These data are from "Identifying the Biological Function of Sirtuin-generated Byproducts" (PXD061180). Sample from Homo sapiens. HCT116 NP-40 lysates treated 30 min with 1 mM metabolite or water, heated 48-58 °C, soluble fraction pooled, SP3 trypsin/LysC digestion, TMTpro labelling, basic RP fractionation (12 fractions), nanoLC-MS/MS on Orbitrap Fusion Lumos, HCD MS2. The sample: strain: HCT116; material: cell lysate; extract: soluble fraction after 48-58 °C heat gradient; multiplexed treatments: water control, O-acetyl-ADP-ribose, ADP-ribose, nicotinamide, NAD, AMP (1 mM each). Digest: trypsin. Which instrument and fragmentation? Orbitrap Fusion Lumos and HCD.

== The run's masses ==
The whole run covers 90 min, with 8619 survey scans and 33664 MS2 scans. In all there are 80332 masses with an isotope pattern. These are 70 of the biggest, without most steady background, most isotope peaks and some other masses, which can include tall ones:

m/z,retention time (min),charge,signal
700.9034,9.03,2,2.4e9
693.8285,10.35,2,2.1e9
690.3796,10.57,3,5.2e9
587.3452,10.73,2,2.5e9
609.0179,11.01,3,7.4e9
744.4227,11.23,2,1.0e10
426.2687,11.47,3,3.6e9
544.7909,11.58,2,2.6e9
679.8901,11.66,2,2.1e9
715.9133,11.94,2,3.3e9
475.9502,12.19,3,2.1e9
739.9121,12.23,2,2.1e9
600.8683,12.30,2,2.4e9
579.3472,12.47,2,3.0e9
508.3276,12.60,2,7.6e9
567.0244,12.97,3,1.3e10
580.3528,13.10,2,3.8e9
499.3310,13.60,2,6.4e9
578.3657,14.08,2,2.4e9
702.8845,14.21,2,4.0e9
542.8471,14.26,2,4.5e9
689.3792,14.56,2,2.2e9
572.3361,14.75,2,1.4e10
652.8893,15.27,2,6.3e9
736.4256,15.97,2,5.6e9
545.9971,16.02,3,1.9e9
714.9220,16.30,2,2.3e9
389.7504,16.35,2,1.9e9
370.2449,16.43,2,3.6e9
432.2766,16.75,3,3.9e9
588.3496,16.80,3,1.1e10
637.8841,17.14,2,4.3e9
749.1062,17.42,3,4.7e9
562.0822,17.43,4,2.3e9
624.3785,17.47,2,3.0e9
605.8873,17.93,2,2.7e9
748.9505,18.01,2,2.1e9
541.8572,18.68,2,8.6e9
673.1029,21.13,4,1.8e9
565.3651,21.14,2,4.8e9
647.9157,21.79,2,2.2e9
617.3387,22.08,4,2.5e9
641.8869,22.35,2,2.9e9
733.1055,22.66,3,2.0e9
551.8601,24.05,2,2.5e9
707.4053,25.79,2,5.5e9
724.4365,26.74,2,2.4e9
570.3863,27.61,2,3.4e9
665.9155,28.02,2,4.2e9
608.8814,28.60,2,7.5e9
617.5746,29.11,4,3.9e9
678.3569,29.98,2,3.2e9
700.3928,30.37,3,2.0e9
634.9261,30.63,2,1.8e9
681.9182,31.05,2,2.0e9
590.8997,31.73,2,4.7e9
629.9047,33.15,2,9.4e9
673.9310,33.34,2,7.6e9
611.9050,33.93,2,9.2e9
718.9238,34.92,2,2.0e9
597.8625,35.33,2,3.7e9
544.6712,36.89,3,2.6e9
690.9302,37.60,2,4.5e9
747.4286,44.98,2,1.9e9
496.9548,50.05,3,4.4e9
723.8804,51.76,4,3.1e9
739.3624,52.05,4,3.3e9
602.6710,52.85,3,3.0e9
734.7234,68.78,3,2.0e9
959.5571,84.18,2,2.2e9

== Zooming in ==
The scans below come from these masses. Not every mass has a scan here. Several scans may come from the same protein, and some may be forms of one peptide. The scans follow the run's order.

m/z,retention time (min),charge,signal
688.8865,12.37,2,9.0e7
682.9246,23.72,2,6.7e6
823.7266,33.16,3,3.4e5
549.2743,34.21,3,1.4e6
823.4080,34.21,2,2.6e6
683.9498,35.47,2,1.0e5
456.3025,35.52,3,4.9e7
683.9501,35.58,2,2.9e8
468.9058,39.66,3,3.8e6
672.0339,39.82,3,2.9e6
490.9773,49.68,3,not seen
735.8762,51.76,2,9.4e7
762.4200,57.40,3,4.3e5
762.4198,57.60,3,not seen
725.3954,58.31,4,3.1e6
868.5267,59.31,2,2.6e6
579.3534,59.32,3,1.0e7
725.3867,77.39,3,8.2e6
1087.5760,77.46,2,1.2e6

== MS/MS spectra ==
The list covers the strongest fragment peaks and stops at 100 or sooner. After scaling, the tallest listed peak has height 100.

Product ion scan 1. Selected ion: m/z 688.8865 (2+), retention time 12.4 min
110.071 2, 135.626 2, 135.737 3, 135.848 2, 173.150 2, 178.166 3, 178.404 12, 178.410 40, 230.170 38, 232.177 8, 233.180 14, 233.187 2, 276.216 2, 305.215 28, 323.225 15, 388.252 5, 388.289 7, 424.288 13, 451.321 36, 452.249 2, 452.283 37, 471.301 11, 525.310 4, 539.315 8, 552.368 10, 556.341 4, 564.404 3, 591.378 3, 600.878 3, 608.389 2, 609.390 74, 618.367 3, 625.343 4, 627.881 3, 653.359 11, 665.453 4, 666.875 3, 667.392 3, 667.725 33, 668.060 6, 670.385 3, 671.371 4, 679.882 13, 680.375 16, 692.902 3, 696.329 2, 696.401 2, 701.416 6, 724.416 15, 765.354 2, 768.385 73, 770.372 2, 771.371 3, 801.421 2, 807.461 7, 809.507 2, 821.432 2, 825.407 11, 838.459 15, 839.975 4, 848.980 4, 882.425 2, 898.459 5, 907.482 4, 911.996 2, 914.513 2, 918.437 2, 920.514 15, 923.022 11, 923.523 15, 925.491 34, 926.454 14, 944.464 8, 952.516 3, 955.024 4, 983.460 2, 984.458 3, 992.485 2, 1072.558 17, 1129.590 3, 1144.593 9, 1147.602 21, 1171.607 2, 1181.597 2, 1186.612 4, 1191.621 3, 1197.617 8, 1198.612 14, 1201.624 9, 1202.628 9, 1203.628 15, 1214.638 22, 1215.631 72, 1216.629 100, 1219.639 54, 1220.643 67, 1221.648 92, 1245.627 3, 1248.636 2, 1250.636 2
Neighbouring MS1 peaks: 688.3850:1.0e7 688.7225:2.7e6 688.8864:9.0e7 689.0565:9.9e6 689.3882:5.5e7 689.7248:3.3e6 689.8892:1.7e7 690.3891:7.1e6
Top hit: (tmtpro)-FSNDGTK(tmtpro)
Est. probability: 99%
Runners-up: none
Protein: WD repeat-containing protein 26 (WDR26, Q9H7D7)
Peak annotations: 451.321 -> y1, 552.368 -> y2, 609.390 -> y3, 724.416 -> y4, 838.459 -> y5, 925.491 -> y6, 452.283 -> b1, 539.315 -> b2, 653.359 -> b3, 768.385 -> b4, 825.407 -> b5, 926.454 -> b6, 591.378 -> y3-H2O, 821.432 -> y5-NH3, 907.482 -> y6-H2O, 424.288 -> a1, 898.459 -> a6, 679.882 -> prec-H2O++, 680.375 -> prec-NH3++, 305.215 -> tag ion

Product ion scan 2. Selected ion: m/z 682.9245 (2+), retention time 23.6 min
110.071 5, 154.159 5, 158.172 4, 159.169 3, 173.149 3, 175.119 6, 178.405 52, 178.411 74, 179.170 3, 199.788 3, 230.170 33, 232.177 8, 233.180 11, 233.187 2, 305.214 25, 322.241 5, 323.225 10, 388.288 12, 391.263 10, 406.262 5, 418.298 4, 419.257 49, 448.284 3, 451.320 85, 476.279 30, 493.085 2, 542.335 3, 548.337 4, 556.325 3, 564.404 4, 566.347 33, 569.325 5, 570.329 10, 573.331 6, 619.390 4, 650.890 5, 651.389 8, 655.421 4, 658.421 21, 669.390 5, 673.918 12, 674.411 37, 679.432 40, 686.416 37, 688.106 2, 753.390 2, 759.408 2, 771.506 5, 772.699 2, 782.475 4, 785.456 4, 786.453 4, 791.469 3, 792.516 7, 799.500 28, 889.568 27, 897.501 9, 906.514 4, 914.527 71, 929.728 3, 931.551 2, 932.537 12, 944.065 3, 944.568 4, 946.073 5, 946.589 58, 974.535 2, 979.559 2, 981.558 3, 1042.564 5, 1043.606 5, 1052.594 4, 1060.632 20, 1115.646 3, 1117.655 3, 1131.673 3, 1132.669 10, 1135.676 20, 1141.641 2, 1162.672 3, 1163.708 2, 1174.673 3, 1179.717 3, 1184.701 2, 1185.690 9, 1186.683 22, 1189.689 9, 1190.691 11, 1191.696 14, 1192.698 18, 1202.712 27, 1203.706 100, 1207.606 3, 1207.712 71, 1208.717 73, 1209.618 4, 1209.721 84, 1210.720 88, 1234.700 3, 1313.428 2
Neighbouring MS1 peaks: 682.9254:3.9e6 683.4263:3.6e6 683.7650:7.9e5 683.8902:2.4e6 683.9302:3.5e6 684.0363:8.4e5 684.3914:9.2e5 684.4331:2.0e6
Top hit: (tmtpro)-NGPILDK(tmtpro)
Est. probability: 99%
Runners-up: none
Protein: Paxillin (PXN, P49023)
Peak annotations: 451.320 -> y1, 566.347 -> y2, 679.432 -> y3, 792.516 -> y4, 889.568 -> y5, 946.589 -> y6, 419.257 -> b1, 476.279 -> b2, 573.331 -> b3, 686.416 -> b4, 799.500 -> b5, 914.527 -> b6, 548.337 -> y2-H2O, 669.390 -> b4-NH3, 782.475 -> b5-NH3, 897.501 -> b6-NH3, 391.263 -> a1, 448.284 -> a2, 658.421 -> a4, 771.506 -> a5, 673.918 -> prec-H2O++, 674.411 -> prec-NH3++, 305.214 -> tag ion

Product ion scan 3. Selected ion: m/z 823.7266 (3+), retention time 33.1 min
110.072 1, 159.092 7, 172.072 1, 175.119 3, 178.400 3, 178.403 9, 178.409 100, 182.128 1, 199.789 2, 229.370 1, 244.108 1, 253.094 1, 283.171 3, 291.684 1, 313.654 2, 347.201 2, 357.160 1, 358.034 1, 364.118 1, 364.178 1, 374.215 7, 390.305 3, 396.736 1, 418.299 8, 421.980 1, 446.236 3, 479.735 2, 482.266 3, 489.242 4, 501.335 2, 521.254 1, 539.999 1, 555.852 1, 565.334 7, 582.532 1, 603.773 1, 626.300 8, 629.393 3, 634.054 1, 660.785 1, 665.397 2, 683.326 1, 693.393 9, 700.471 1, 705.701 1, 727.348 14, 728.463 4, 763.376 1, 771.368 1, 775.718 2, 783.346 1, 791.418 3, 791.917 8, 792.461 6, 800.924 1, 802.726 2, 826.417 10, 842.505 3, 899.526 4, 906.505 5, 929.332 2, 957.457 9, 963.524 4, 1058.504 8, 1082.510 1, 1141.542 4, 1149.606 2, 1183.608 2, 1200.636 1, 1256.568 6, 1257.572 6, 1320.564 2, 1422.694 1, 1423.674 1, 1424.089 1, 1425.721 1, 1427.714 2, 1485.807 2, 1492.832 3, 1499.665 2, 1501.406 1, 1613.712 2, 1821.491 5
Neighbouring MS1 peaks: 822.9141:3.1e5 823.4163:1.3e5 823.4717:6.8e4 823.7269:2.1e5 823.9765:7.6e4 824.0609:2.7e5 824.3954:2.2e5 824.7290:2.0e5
Top hit: (tmtpro)-IM(ox)QVNGWDM(ox)TMVTHDQAR
Est. probability: 99%
Runners-up: none
Protein: Tax1-binding protein 3 (TAX1BP3, O14907)
Peak annotations: 175.119 -> y1, 374.215 -> y3, 489.242 -> y4, 626.300 -> y5, 313.654 -> y5++, 727.348 -> y6, 364.178 -> y6++, 826.417 -> y7, 957.457 -> y8, 1058.504 -> y9, 1320.564 -> y11, 660.785 -> y11++, 418.299 -> b1, 565.334 -> b2, 693.393 -> b3, 792.461 -> b4, 906.505 -> b5, 963.524 -> b6, 1149.606 -> b7, 1141.542 -> y10-CH4SO, 1256.568 -> y11-CH4SO, 1499.665 -> y13-CH4SO, 1613.712 -> y14-CH4SO, 501.335 -> b2-CH4SO, 629.393 -> b3-CH4SO, 728.463 -> b4-CH4SO, 842.505 -> b5-CH4SO, 899.526 -> b6-CH4SO, 1200.636 -> b8-CH4SO, 390.305 -> a1, 665.397 -> a3, 364.118 -> int. DM(ox)T, 110.072 -> imm. H, 159.092 -> imm. W, 1257.572 -> y11-CH4SO isotope

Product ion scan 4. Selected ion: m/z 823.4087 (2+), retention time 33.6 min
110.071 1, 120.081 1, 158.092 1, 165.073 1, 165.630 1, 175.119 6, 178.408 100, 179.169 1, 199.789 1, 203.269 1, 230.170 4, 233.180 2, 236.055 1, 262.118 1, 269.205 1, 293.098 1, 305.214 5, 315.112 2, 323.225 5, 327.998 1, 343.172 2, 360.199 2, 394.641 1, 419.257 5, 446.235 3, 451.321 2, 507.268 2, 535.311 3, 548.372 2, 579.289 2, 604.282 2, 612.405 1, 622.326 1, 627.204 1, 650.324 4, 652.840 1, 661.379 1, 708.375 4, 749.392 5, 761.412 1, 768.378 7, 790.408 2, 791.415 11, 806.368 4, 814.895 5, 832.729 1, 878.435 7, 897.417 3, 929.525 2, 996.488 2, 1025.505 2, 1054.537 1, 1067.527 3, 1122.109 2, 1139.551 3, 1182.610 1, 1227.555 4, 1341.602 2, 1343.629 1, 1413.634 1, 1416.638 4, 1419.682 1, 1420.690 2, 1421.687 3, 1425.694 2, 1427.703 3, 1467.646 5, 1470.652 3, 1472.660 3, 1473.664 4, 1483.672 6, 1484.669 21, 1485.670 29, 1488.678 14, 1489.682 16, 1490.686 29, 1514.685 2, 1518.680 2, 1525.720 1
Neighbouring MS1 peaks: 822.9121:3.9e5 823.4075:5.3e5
Top hit: (tmtpro)-NC(cam)AVEFNFGQR
Est. probability: 99%
Runners-up: none
Protein: Heterogeneous nuclear ribonucleoprotein U-like protein 1 (HNRNPUL1, Q9BUJ2)
Peak annotations: 175.119 -> y1, 360.199 -> y3, 507.268 -> y4, 768.378 -> y6, 897.417 -> y7, 996.488 -> y8, 1067.527 -> y9, 1227.555 -> y10, 419.257 -> b1, 579.289 -> b2, 650.324 -> b3, 749.392 -> b4, 878.435 -> b5, 1025.505 -> b6, 1139.551 -> b7, 1343.629 -> b9, 158.092 -> y1-NH3, 343.172 -> y3-NH3, 604.282 -> y5-NH3, 622.326 -> a3, 814.895 -> prec-NH3++, 120.081 -> imm. F, 305.214 -> tag ion

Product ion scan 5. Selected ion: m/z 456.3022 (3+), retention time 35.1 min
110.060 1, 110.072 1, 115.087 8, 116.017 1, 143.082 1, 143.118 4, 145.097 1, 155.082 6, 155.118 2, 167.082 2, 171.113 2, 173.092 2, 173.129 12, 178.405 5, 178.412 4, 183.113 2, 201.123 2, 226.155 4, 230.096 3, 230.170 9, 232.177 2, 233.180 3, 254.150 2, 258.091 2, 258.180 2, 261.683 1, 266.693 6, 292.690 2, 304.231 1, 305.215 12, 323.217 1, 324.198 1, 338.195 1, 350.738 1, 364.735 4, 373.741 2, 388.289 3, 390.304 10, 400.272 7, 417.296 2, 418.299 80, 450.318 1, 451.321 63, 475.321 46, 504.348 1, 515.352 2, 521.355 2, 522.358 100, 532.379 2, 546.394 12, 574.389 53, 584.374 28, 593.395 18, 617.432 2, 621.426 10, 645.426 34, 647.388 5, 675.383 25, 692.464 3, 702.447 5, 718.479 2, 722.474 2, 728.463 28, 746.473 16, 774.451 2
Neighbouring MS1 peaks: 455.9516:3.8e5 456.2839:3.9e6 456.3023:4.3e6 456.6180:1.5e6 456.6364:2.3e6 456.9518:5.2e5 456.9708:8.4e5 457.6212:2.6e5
Top hit: (tmtpro)-LGVATVAK(tmtpro)
Est. probability: 99%
Runners-up: none
Protein: Paxillin (PXN, P49023)
Peak annotations: 451.321 -> y1, 522.358 -> y2, 261.683 -> y2++, 621.426 -> y3, 722.474 -> y4, 418.299 -> b1, 475.321 -> b2, 574.389 -> b3, 645.426 -> b4, 746.473 -> b5, 504.348 -> y2-H2O, 728.463 -> b5-H2O, 390.304 -> a1, 546.394 -> a3, 617.432 -> a4, 718.479 -> a5, 143.118 -> int. VA-CO, 145.097 -> int. AT-CO, 155.082 -> int. AT-H2O, 171.113 -> int. VA, 173.092 -> int. AT, 173.129 -> int. TV-CO, 183.113 -> int. TV-H2O, 201.123 -> int. TV, 305.215 -> tag ion
Likely interfering peptide: (tmtpro)-LPC(cam)VAAK(tmtpro) (3+, m/z 456.28): 515.352 -> b2, 593.395 -> y3, 675.383 -> b3, 692.464 -> y4, 774.451 -> b4

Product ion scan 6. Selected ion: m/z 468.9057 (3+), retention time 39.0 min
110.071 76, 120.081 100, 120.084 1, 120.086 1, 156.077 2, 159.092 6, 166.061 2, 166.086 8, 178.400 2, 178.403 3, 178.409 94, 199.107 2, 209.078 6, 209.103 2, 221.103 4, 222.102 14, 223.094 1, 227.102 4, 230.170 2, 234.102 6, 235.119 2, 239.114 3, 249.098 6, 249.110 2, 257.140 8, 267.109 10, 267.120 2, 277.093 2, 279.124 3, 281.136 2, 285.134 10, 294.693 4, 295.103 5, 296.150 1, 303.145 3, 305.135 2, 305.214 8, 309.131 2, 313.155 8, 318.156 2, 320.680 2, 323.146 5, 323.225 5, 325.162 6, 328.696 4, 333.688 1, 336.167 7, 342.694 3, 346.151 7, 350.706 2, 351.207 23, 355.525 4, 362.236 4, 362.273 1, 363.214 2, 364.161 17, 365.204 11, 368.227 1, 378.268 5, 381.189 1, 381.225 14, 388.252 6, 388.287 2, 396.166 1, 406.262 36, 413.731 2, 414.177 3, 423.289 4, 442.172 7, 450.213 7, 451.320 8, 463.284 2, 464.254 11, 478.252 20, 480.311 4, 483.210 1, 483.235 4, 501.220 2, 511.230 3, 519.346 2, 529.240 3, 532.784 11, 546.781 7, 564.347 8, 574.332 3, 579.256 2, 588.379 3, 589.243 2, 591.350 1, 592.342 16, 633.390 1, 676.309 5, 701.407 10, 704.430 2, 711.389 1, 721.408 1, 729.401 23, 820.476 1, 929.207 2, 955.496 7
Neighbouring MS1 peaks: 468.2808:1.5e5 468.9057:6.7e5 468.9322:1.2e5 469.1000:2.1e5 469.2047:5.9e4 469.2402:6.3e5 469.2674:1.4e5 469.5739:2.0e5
Top hit: (tmtpro)-TWHPEHFF
Est. probability: 99%
Runners-up: none
Protein: Paxillin (PXN, P49023) (or a close relative)
Peak annotations: 166.086 -> y1, 313.155 -> y2, 450.213 -> y3, 579.256 -> y4, 676.309 -> y5, 406.262 -> b1, 592.342 -> b2, 729.401 -> b3, 365.204 -> b3++, 413.731 -> b4++, 955.496 -> b5, 478.252 -> b5++, 546.781 -> b6++, 574.332 -> b2-H2O, 711.389 -> b3-H2O, 378.268 -> a1, 564.347 -> a2, 701.407 -> a3, 199.107 -> int. PE-CO, 227.102 -> int. PE, 235.119 -> int. HP, 239.114 -> int. EH-CO, 249.098 -> int. EH-H2O, 257.140 -> int. HF-CO, 267.109 -> int. EH, 285.134 -> int. HF, 346.151 -> int. HPE-H2O, 364.161 -> int. HPE, 396.166 -> int. EHF-H2O, 414.177 -> int. EHF, 501.220 -> int. HPEH, 511.230 -> int. PEHF, 110.071 -> imm. H, 120.081 -> imm. F, 159.092 -> imm. W, 305.214 -> tag ion

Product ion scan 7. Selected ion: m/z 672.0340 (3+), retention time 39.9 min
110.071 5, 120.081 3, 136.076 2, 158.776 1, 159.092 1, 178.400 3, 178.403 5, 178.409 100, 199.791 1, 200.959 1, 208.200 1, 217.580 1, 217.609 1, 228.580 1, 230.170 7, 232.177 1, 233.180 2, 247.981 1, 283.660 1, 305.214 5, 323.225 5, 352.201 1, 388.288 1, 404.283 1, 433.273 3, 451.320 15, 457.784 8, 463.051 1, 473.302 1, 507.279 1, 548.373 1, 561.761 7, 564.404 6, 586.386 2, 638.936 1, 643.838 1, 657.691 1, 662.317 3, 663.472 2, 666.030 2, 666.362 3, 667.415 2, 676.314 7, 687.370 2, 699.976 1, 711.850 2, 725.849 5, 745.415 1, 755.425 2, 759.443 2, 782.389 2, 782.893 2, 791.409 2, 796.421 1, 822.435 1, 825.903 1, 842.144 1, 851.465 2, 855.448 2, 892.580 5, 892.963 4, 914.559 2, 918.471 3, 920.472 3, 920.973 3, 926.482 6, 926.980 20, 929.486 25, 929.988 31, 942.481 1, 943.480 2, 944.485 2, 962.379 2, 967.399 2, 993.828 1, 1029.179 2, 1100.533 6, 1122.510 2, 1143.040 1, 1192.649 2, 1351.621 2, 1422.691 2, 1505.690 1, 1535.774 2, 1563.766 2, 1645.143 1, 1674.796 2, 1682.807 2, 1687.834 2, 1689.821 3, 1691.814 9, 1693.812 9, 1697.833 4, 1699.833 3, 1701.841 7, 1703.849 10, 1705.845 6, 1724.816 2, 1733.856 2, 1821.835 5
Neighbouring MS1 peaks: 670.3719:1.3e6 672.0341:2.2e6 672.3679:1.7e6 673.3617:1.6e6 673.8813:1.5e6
Top hit: (tmtpro)-QNQFYDTQVIK(tmtpro) plus a sodium ion in place of a proton (+21.982 Da), site not determined
Est. probability: 40%
Runners-up: none
Protein: Heterogeneous nuclear ribonucleoprotein U-like protein 1 (HNRNPUL1, Q9BUJ2), if the peptide is right
Peak annotations: 451.320 -> y1, 564.404 -> y2, 663.472 -> y3, 892.580 -> y5, 1192.649 -> y7, 791.409 -> y10++, 433.273 -> b1, 822.435 -> b4, 1122.510 -> b6, 1351.621 -> b8, 1563.766 -> b10, 782.893 -> y10-NH3++, 1535.774 -> a10, 666.030 -> prec-H2O+++, 666.362 -> prec-NH3+++, 120.081 -> imm. F, 136.076 -> imm. Y, 305.214 -> tag ion

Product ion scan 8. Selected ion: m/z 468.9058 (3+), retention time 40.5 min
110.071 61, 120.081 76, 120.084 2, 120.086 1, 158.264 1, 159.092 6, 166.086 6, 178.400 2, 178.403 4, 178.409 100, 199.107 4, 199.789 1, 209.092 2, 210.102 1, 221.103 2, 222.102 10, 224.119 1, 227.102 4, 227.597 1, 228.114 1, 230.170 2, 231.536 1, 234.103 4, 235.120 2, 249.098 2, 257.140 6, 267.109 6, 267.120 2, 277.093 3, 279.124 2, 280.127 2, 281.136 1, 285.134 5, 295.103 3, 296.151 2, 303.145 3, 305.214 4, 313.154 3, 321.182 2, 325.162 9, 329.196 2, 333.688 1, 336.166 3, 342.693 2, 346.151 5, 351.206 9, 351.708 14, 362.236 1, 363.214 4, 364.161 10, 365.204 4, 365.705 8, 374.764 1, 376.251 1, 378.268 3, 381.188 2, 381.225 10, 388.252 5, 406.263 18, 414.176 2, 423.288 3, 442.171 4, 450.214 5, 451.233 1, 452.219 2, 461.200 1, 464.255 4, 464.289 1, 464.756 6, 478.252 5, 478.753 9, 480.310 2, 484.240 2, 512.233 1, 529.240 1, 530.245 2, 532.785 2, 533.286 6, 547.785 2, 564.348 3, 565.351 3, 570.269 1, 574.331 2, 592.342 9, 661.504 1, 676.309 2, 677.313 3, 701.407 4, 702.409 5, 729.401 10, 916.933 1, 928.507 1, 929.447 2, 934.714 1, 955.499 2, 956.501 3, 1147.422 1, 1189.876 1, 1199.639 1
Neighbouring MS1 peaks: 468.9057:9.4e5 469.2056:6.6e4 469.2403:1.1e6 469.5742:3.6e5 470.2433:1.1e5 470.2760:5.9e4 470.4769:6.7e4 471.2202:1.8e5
The same precursor as scan 6, but 2 min later. The peaks in common include scan 6's b3, b3++, b5, b5++, y1, y2, y3 and y5.
Top hit: (tmtpro)-TWHPEHFF
Est. probability: 65%
Runners-up: none
Protein: Paxillin (PXN, P49023) (or a close relative), if the peptide is right
Peak annotations: 166.086 -> y1, 313.154 -> y2, 450.214 -> y3, 676.309 -> y5, 406.263 -> b1, 592.342 -> b2, 729.401 -> b3, 365.204 -> b3++, 955.499 -> b5, 478.252 -> b5++, 574.331 -> b2-H2O, 378.268 -> a1, 564.348 -> a2, 701.407 -> a3, 346.151 -> int. HPE-H2O, 364.161 -> int. HPE, 414.176 -> int. EHF, 110.071 -> imm. H, 120.081 -> imm. F, 159.092 -> imm. W, 305.214 -> tag ion

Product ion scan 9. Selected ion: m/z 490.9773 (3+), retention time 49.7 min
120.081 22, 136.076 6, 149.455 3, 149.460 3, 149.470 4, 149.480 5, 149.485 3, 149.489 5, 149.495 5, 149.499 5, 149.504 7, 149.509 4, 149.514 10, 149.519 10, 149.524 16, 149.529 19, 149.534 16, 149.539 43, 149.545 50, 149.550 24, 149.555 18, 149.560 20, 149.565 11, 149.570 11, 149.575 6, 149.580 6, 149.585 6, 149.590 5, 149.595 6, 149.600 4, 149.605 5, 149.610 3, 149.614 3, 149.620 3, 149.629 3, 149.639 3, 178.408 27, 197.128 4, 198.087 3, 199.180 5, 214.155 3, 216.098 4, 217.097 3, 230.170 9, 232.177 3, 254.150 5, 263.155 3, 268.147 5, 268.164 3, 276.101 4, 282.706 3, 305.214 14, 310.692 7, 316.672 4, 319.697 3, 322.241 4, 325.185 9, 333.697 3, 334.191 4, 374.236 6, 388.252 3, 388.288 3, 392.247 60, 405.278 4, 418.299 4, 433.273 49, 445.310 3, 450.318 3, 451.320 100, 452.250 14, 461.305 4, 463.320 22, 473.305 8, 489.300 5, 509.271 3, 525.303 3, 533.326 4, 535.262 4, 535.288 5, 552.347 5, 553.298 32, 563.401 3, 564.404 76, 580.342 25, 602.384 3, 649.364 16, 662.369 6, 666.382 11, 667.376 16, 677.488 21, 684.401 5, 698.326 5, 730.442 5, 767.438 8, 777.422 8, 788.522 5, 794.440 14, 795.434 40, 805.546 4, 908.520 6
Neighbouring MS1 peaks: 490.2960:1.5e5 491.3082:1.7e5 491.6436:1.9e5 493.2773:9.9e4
Top hit: (tmtpro)-M(ox)TLQLIK(tmtpro)
Est. probability: 98%
Runners-up: none
Protein: Suppressor of SWI4 1 homolog (PPAN, Q9NQ55)
Peak annotations: 451.320 -> y1, 564.404 -> y2, 282.706 -> y2++, 677.488 -> y3, 805.546 -> y4, 452.250 -> b1, 553.298 -> b2, 666.382 -> b3, 794.440 -> b4, 788.522 -> y4-NH3, 489.300 -> b2-CH4SO, 535.288 -> b2-H2O, 602.384 -> b3-CH4SO, 730.442 -> b4-CH4SO, 525.303 -> a2, 305.214 -> tag ion

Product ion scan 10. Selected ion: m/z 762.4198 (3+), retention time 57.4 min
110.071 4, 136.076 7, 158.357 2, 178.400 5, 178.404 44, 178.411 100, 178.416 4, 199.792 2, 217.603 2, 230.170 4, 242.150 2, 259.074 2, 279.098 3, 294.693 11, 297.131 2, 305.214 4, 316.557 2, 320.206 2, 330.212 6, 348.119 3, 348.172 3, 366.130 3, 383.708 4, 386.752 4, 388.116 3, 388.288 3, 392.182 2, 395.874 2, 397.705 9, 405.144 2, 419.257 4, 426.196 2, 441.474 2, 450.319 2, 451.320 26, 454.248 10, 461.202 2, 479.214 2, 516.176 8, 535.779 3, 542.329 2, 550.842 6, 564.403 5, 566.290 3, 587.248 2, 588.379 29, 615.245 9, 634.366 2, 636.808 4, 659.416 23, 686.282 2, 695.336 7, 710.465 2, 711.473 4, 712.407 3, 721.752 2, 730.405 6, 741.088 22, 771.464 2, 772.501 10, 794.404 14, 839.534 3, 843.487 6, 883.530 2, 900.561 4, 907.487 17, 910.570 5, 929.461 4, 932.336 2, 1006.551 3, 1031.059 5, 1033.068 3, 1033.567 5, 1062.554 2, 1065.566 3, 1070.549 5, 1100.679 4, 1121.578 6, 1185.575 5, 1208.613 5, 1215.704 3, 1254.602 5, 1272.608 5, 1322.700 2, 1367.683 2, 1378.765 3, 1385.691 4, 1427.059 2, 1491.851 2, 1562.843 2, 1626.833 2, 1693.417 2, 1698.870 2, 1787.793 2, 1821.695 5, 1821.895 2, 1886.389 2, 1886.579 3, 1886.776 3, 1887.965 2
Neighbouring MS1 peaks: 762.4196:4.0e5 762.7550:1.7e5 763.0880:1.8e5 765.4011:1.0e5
Top hit: (tmtpro)-NM(ox)EVLYDSLQLAHK(tmtpro)
Est. probability: 99%
Runners-up: none
Protein: DNA polymerase epsilon catalytic subunit A (POLE, Q07864)
Peak annotations: 451.320 -> y1, 588.379 -> y2, 294.693 -> y2++, 659.416 -> y3, 330.212 -> y3++, 772.501 -> y4, 386.752 -> y4++, 900.561 -> y5, 1100.679 -> y7, 550.842 -> y7++, 1215.704 -> y8, 1378.765 -> y9, 1491.851 -> y10, 419.257 -> b1, 566.290 -> b2, 695.336 -> b3, 794.404 -> b4, 907.487 -> b5, 1070.549 -> b6, 1185.575 -> b7, 1272.608 -> b8, 1385.691 -> b9, 1626.833 -> b11, 883.530 -> y5-NH3, 542.329 -> y7-NH3++, 730.405 -> b4-CH4SO, 843.487 -> b5-CH4SO, 1006.551 -> b6-CH4SO, 1121.578 -> b7-CH4SO, 1208.613 -> b8-CH4SO, 1254.602 -> b8-H2O, 1367.683 -> b9-H2O, 1562.843 -> b11-CH4SO, 741.088 -> prec-CH4SO+++, 348.119 -> int. YDS-H2O, 366.130 -> int. YDS, 392.182 -> int. LYD, 479.214 -> int. LYDS, 110.071 -> imm. H, 136.076 -> imm. Y, 305.214 -> tag ion

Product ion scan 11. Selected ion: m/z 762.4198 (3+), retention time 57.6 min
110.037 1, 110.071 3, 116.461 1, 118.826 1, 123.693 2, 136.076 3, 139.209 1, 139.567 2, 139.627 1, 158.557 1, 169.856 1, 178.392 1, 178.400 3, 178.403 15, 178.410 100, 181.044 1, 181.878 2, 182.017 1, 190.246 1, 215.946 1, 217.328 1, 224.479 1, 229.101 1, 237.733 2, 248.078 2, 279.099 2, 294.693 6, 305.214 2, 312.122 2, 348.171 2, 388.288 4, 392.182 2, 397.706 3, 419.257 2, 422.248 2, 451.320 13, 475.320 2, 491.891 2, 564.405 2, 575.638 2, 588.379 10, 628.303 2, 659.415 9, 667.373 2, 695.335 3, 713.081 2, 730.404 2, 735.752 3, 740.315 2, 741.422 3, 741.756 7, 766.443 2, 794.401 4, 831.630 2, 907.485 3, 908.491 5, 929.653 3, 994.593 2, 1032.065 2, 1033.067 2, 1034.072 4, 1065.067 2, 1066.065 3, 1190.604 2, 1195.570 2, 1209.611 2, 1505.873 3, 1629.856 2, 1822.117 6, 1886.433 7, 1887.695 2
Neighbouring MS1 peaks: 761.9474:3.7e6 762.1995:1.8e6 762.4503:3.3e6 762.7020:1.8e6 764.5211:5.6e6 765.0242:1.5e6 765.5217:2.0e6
The same precursor as scan 10 and at about the same time. Recurring here: that scan's b1, b3, b4, b5, y1, y2, y2++ and y3.
Top hit: (tmtpro)-NM(ox)EVLYDSLQLAHK(tmtpro)
Est. probability: 99%
Runners-up: none
Protein: DNA polymerase epsilon catalytic subunit A (POLE, Q07864)
Peak annotations: 451.320 -> y1, 588.379 -> y2, 294.693 -> y2++, 659.415 -> y3, 419.257 -> b1, 695.335 -> b3, 794.401 -> b4, 907.485 -> b5, 730.404 -> b4-CH4SO, 110.071 -> imm. H, 136.076 -> imm. Y, 305.214 -> tag ion

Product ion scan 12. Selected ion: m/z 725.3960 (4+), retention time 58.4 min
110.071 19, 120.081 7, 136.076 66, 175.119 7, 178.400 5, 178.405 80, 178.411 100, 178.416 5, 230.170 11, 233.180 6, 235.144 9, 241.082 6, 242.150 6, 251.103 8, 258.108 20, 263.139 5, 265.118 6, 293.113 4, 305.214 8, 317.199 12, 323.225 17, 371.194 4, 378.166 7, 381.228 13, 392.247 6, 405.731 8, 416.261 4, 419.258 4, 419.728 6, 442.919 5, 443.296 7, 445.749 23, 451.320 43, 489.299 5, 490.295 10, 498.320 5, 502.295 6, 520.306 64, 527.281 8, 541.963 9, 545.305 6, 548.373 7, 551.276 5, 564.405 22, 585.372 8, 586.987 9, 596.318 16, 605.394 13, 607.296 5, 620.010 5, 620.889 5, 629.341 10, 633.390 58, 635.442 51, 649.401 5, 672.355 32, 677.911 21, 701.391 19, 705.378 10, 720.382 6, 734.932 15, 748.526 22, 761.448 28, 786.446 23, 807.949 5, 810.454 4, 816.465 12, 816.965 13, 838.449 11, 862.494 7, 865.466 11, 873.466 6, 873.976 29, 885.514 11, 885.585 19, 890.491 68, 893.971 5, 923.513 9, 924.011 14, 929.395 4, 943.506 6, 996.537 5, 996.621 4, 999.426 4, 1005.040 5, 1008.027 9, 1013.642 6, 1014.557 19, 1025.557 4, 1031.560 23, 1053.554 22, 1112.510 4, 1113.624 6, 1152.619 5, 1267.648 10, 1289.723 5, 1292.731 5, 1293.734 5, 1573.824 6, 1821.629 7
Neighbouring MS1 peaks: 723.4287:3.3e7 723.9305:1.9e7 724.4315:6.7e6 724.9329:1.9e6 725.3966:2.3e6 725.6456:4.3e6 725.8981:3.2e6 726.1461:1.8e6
Top hit: (tmtpro)-SQIQEYVDYNGGAGVQHIALK(tmtpro)
Est. probability: 99%
Runners-up: none
Protein: 4-hydroxyphenylpyruvate dioxygenase (HPD, P32754)
Peak annotations: 451.320 -> y1, 564.405 -> y2, 635.442 -> y3, 748.526 -> y4, 885.585 -> y5, 443.296 -> y5++, 1013.642 -> y6, 585.372 -> y8++, 620.889 -> y9++, 649.401 -> y10++, 677.911 -> y11++, 734.932 -> y12++, 490.295 -> y12+++, 816.465 -> y13++, 873.976 -> y14++, 923.513 -> y15++, 1005.040 -> y16++, 392.247 -> b1, 520.306 -> b2, 633.390 -> b3, 761.448 -> b4, 890.491 -> b5, 1053.554 -> b6, 1152.619 -> b7, 1267.648 -> b8, 996.621 -> y6-NH3, 807.949 -> y13-NH3++, 865.466 -> y14-NH3++, 996.537 -> y16-NH3++, 502.295 -> b2-H2O, 873.466 -> b5-NH3, 605.394 -> a3, 862.494 -> a5, 1025.557 -> a6, 235.144 -> int. YV-CO, 242.150 -> int. QI, 258.108 -> int. QE, 263.139 -> int. YV, 265.118 -> int. EY-CO, 293.113 -> int. EY, 371.194 -> int. IQE, 378.166 -> int. YVD, 110.071 -> imm. H, 136.076 -> imm. Y, 305.214 -> tag ion, 816.965 -> y13++ isotope, 924.011 -> y15++ isotope

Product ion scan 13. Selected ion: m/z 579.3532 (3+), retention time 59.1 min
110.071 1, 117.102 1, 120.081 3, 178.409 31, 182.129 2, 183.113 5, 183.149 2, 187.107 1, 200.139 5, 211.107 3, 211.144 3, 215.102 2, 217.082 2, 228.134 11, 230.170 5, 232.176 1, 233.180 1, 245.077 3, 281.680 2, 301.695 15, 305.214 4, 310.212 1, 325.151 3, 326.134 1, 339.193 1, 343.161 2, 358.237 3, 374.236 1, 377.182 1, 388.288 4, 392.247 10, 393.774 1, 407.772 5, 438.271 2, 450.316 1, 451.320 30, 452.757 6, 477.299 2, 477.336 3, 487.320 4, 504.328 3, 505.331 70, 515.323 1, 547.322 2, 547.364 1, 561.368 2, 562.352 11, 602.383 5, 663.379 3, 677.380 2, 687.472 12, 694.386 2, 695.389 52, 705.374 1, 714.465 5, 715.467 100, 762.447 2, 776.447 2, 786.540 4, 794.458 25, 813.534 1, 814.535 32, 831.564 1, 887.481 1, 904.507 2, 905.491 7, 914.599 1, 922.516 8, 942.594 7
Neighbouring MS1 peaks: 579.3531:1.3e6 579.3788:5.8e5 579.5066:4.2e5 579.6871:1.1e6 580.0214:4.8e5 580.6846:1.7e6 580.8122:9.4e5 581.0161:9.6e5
Top hit: (tmtpro)-SLPLVQVDEK(tmtpro)
Est. probability: 99%
Runners-up: none
Protein: La-related protein 4B (LARP4B, Q92615)
Peak annotations: 451.320 -> y1, 695.389 -> y3, 794.458 -> y4, 922.516 -> y5, 392.247 -> b1, 505.331 -> b2, 602.383 -> b3, 715.467 -> b4, 814.535 -> b5, 942.594 -> b6, 562.352 -> y2-H2O, 281.680 -> y2-H2O++, 677.380 -> y3-H2O, 339.193 -> y3-H2O++, 776.447 -> y4-H2O, 904.507 -> y5-H2O, 905.491 -> y5-NH3, 452.757 -> y5-H2O++, 487.320 -> b2-H2O, 477.336 -> a2, 687.472 -> a4, 786.540 -> a5, 914.599 -> a6, 183.149 -> int. LP-CO, 187.107 -> int. VD-CO, 200.139 -> int. VQ-CO, 211.144 -> int. LP, 215.102 -> int. VD, 217.082 -> int. DE-CO, 228.134 -> int. VQ, 245.077 -> int. DE, 310.212 -> int. PLV, 343.161 -> int. QVD, 438.271 -> int. PLVQ, 305.214 -> tag ion

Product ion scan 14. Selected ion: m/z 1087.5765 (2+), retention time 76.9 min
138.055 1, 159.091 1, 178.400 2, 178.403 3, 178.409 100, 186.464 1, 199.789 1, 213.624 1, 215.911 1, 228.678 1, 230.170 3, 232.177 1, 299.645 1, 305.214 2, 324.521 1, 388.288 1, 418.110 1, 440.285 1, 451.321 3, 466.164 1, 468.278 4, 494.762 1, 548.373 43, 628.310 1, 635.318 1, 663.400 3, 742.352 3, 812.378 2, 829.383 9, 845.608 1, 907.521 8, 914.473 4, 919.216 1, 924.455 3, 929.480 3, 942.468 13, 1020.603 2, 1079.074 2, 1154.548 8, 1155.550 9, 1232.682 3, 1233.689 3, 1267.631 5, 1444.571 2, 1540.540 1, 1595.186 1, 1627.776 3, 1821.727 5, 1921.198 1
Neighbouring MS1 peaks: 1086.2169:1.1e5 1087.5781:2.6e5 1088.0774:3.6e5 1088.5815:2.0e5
Top hit: (tmtpro)-YC(cam)NSLPDIPFDPK(tmtpro)
Est. probability: 99%
Runners-up: none
Protein: RNA polymerase II-associated factor 1 homolog (PAF1, Q8N7H5)
Peak annotations: 451.321 -> y1, 548.373 -> y2, 663.400 -> y3, 907.521 -> y5, 1020.603 -> y6, 1232.682 -> y8, 468.278 -> b1, 628.310 -> b2, 742.352 -> b3, 829.383 -> b4, 942.468 -> b5, 1154.548 -> b7, 1267.631 -> b8, 924.455 -> b5-H2O, 440.285 -> a1, 914.473 -> a5, 305.214 -> tag ion, 1155.550 -> b7 isotope, 1233.689 -> y8 isotope

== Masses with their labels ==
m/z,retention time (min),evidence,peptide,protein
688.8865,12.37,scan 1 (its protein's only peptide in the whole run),(tmtpro)-FSNDGTK(tmtpro),WDR26 (rests on one peptide)
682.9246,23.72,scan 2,(tmtpro)-NGPILDK(tmtpro),PXN
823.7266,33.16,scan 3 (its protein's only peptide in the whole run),(tmtpro)-IM(ox)QVNGWDM(ox)TMVTHDQAR,TAX1BP3 (rests on one peptide)
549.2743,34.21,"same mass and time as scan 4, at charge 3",(tmtpro)-NC(cam)AVEFNFGQR,HNRNPUL1
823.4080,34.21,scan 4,(tmtpro)-NC(cam)AVEFNFGQR,HNRNPUL1
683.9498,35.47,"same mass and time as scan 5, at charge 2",(tmtpro)-LGVATVAK(tmtpro),PXN
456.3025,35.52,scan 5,(tmtpro)-LGVATVAK(tmtpro),PXN
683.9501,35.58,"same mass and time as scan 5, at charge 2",(tmtpro)-LGVATVAK(tmtpro),PXN
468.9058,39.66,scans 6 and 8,(tmtpro)-TWHPEHFF,PXN (or a close relative)
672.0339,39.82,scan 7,(tmtpro)-QNQFYDTQVIK(tmtpro) with a sodium ion in place of a proton (+21.982 Da) (unlocalised) (only a guess),"HNRNPUL1, if the peptide is right"
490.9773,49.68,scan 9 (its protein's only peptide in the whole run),(tmtpro)-M(ox)TLQLIK(tmtpro),PPAN (rests on one peptide)
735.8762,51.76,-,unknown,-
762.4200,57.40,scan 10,(tmtpro)-NM(ox)EVLYDSLQLAHK(tmtpro),POLE
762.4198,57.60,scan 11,(tmtpro)-NM(ox)EVLYDSLQLAHK(tmtpro),POLE
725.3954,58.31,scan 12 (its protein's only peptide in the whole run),(tmtpro)-SQIQEYVDYNGGAGVQHIALK(tmtpro),HPD (rests on one peptide)
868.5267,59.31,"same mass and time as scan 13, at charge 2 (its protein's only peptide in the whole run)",(tmtpro)-SLPLVQVDEK(tmtpro),LARP4B (rests on one peptide)
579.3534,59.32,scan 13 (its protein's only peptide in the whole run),(tmtpro)-SLPLVQVDEK(tmtpro),LARP4B (rests on one peptide)
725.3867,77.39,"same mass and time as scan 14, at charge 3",(tmtpro)-YC(cam)NSLPDIPFDPK(tmtpro),PAF1
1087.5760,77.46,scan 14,(tmtpro)-YC(cam)NSLPDIPFDPK(tmtpro),PAF1

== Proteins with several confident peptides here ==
- Scans 2, 5 and 6: 3 peptides of Paxillin (PXN, P49023). These scans cover residues 348-355, 421-427 and 435-442 of its 591 residues. 1 of the peptides could also come from a close relative. Scan 8 may belong here too.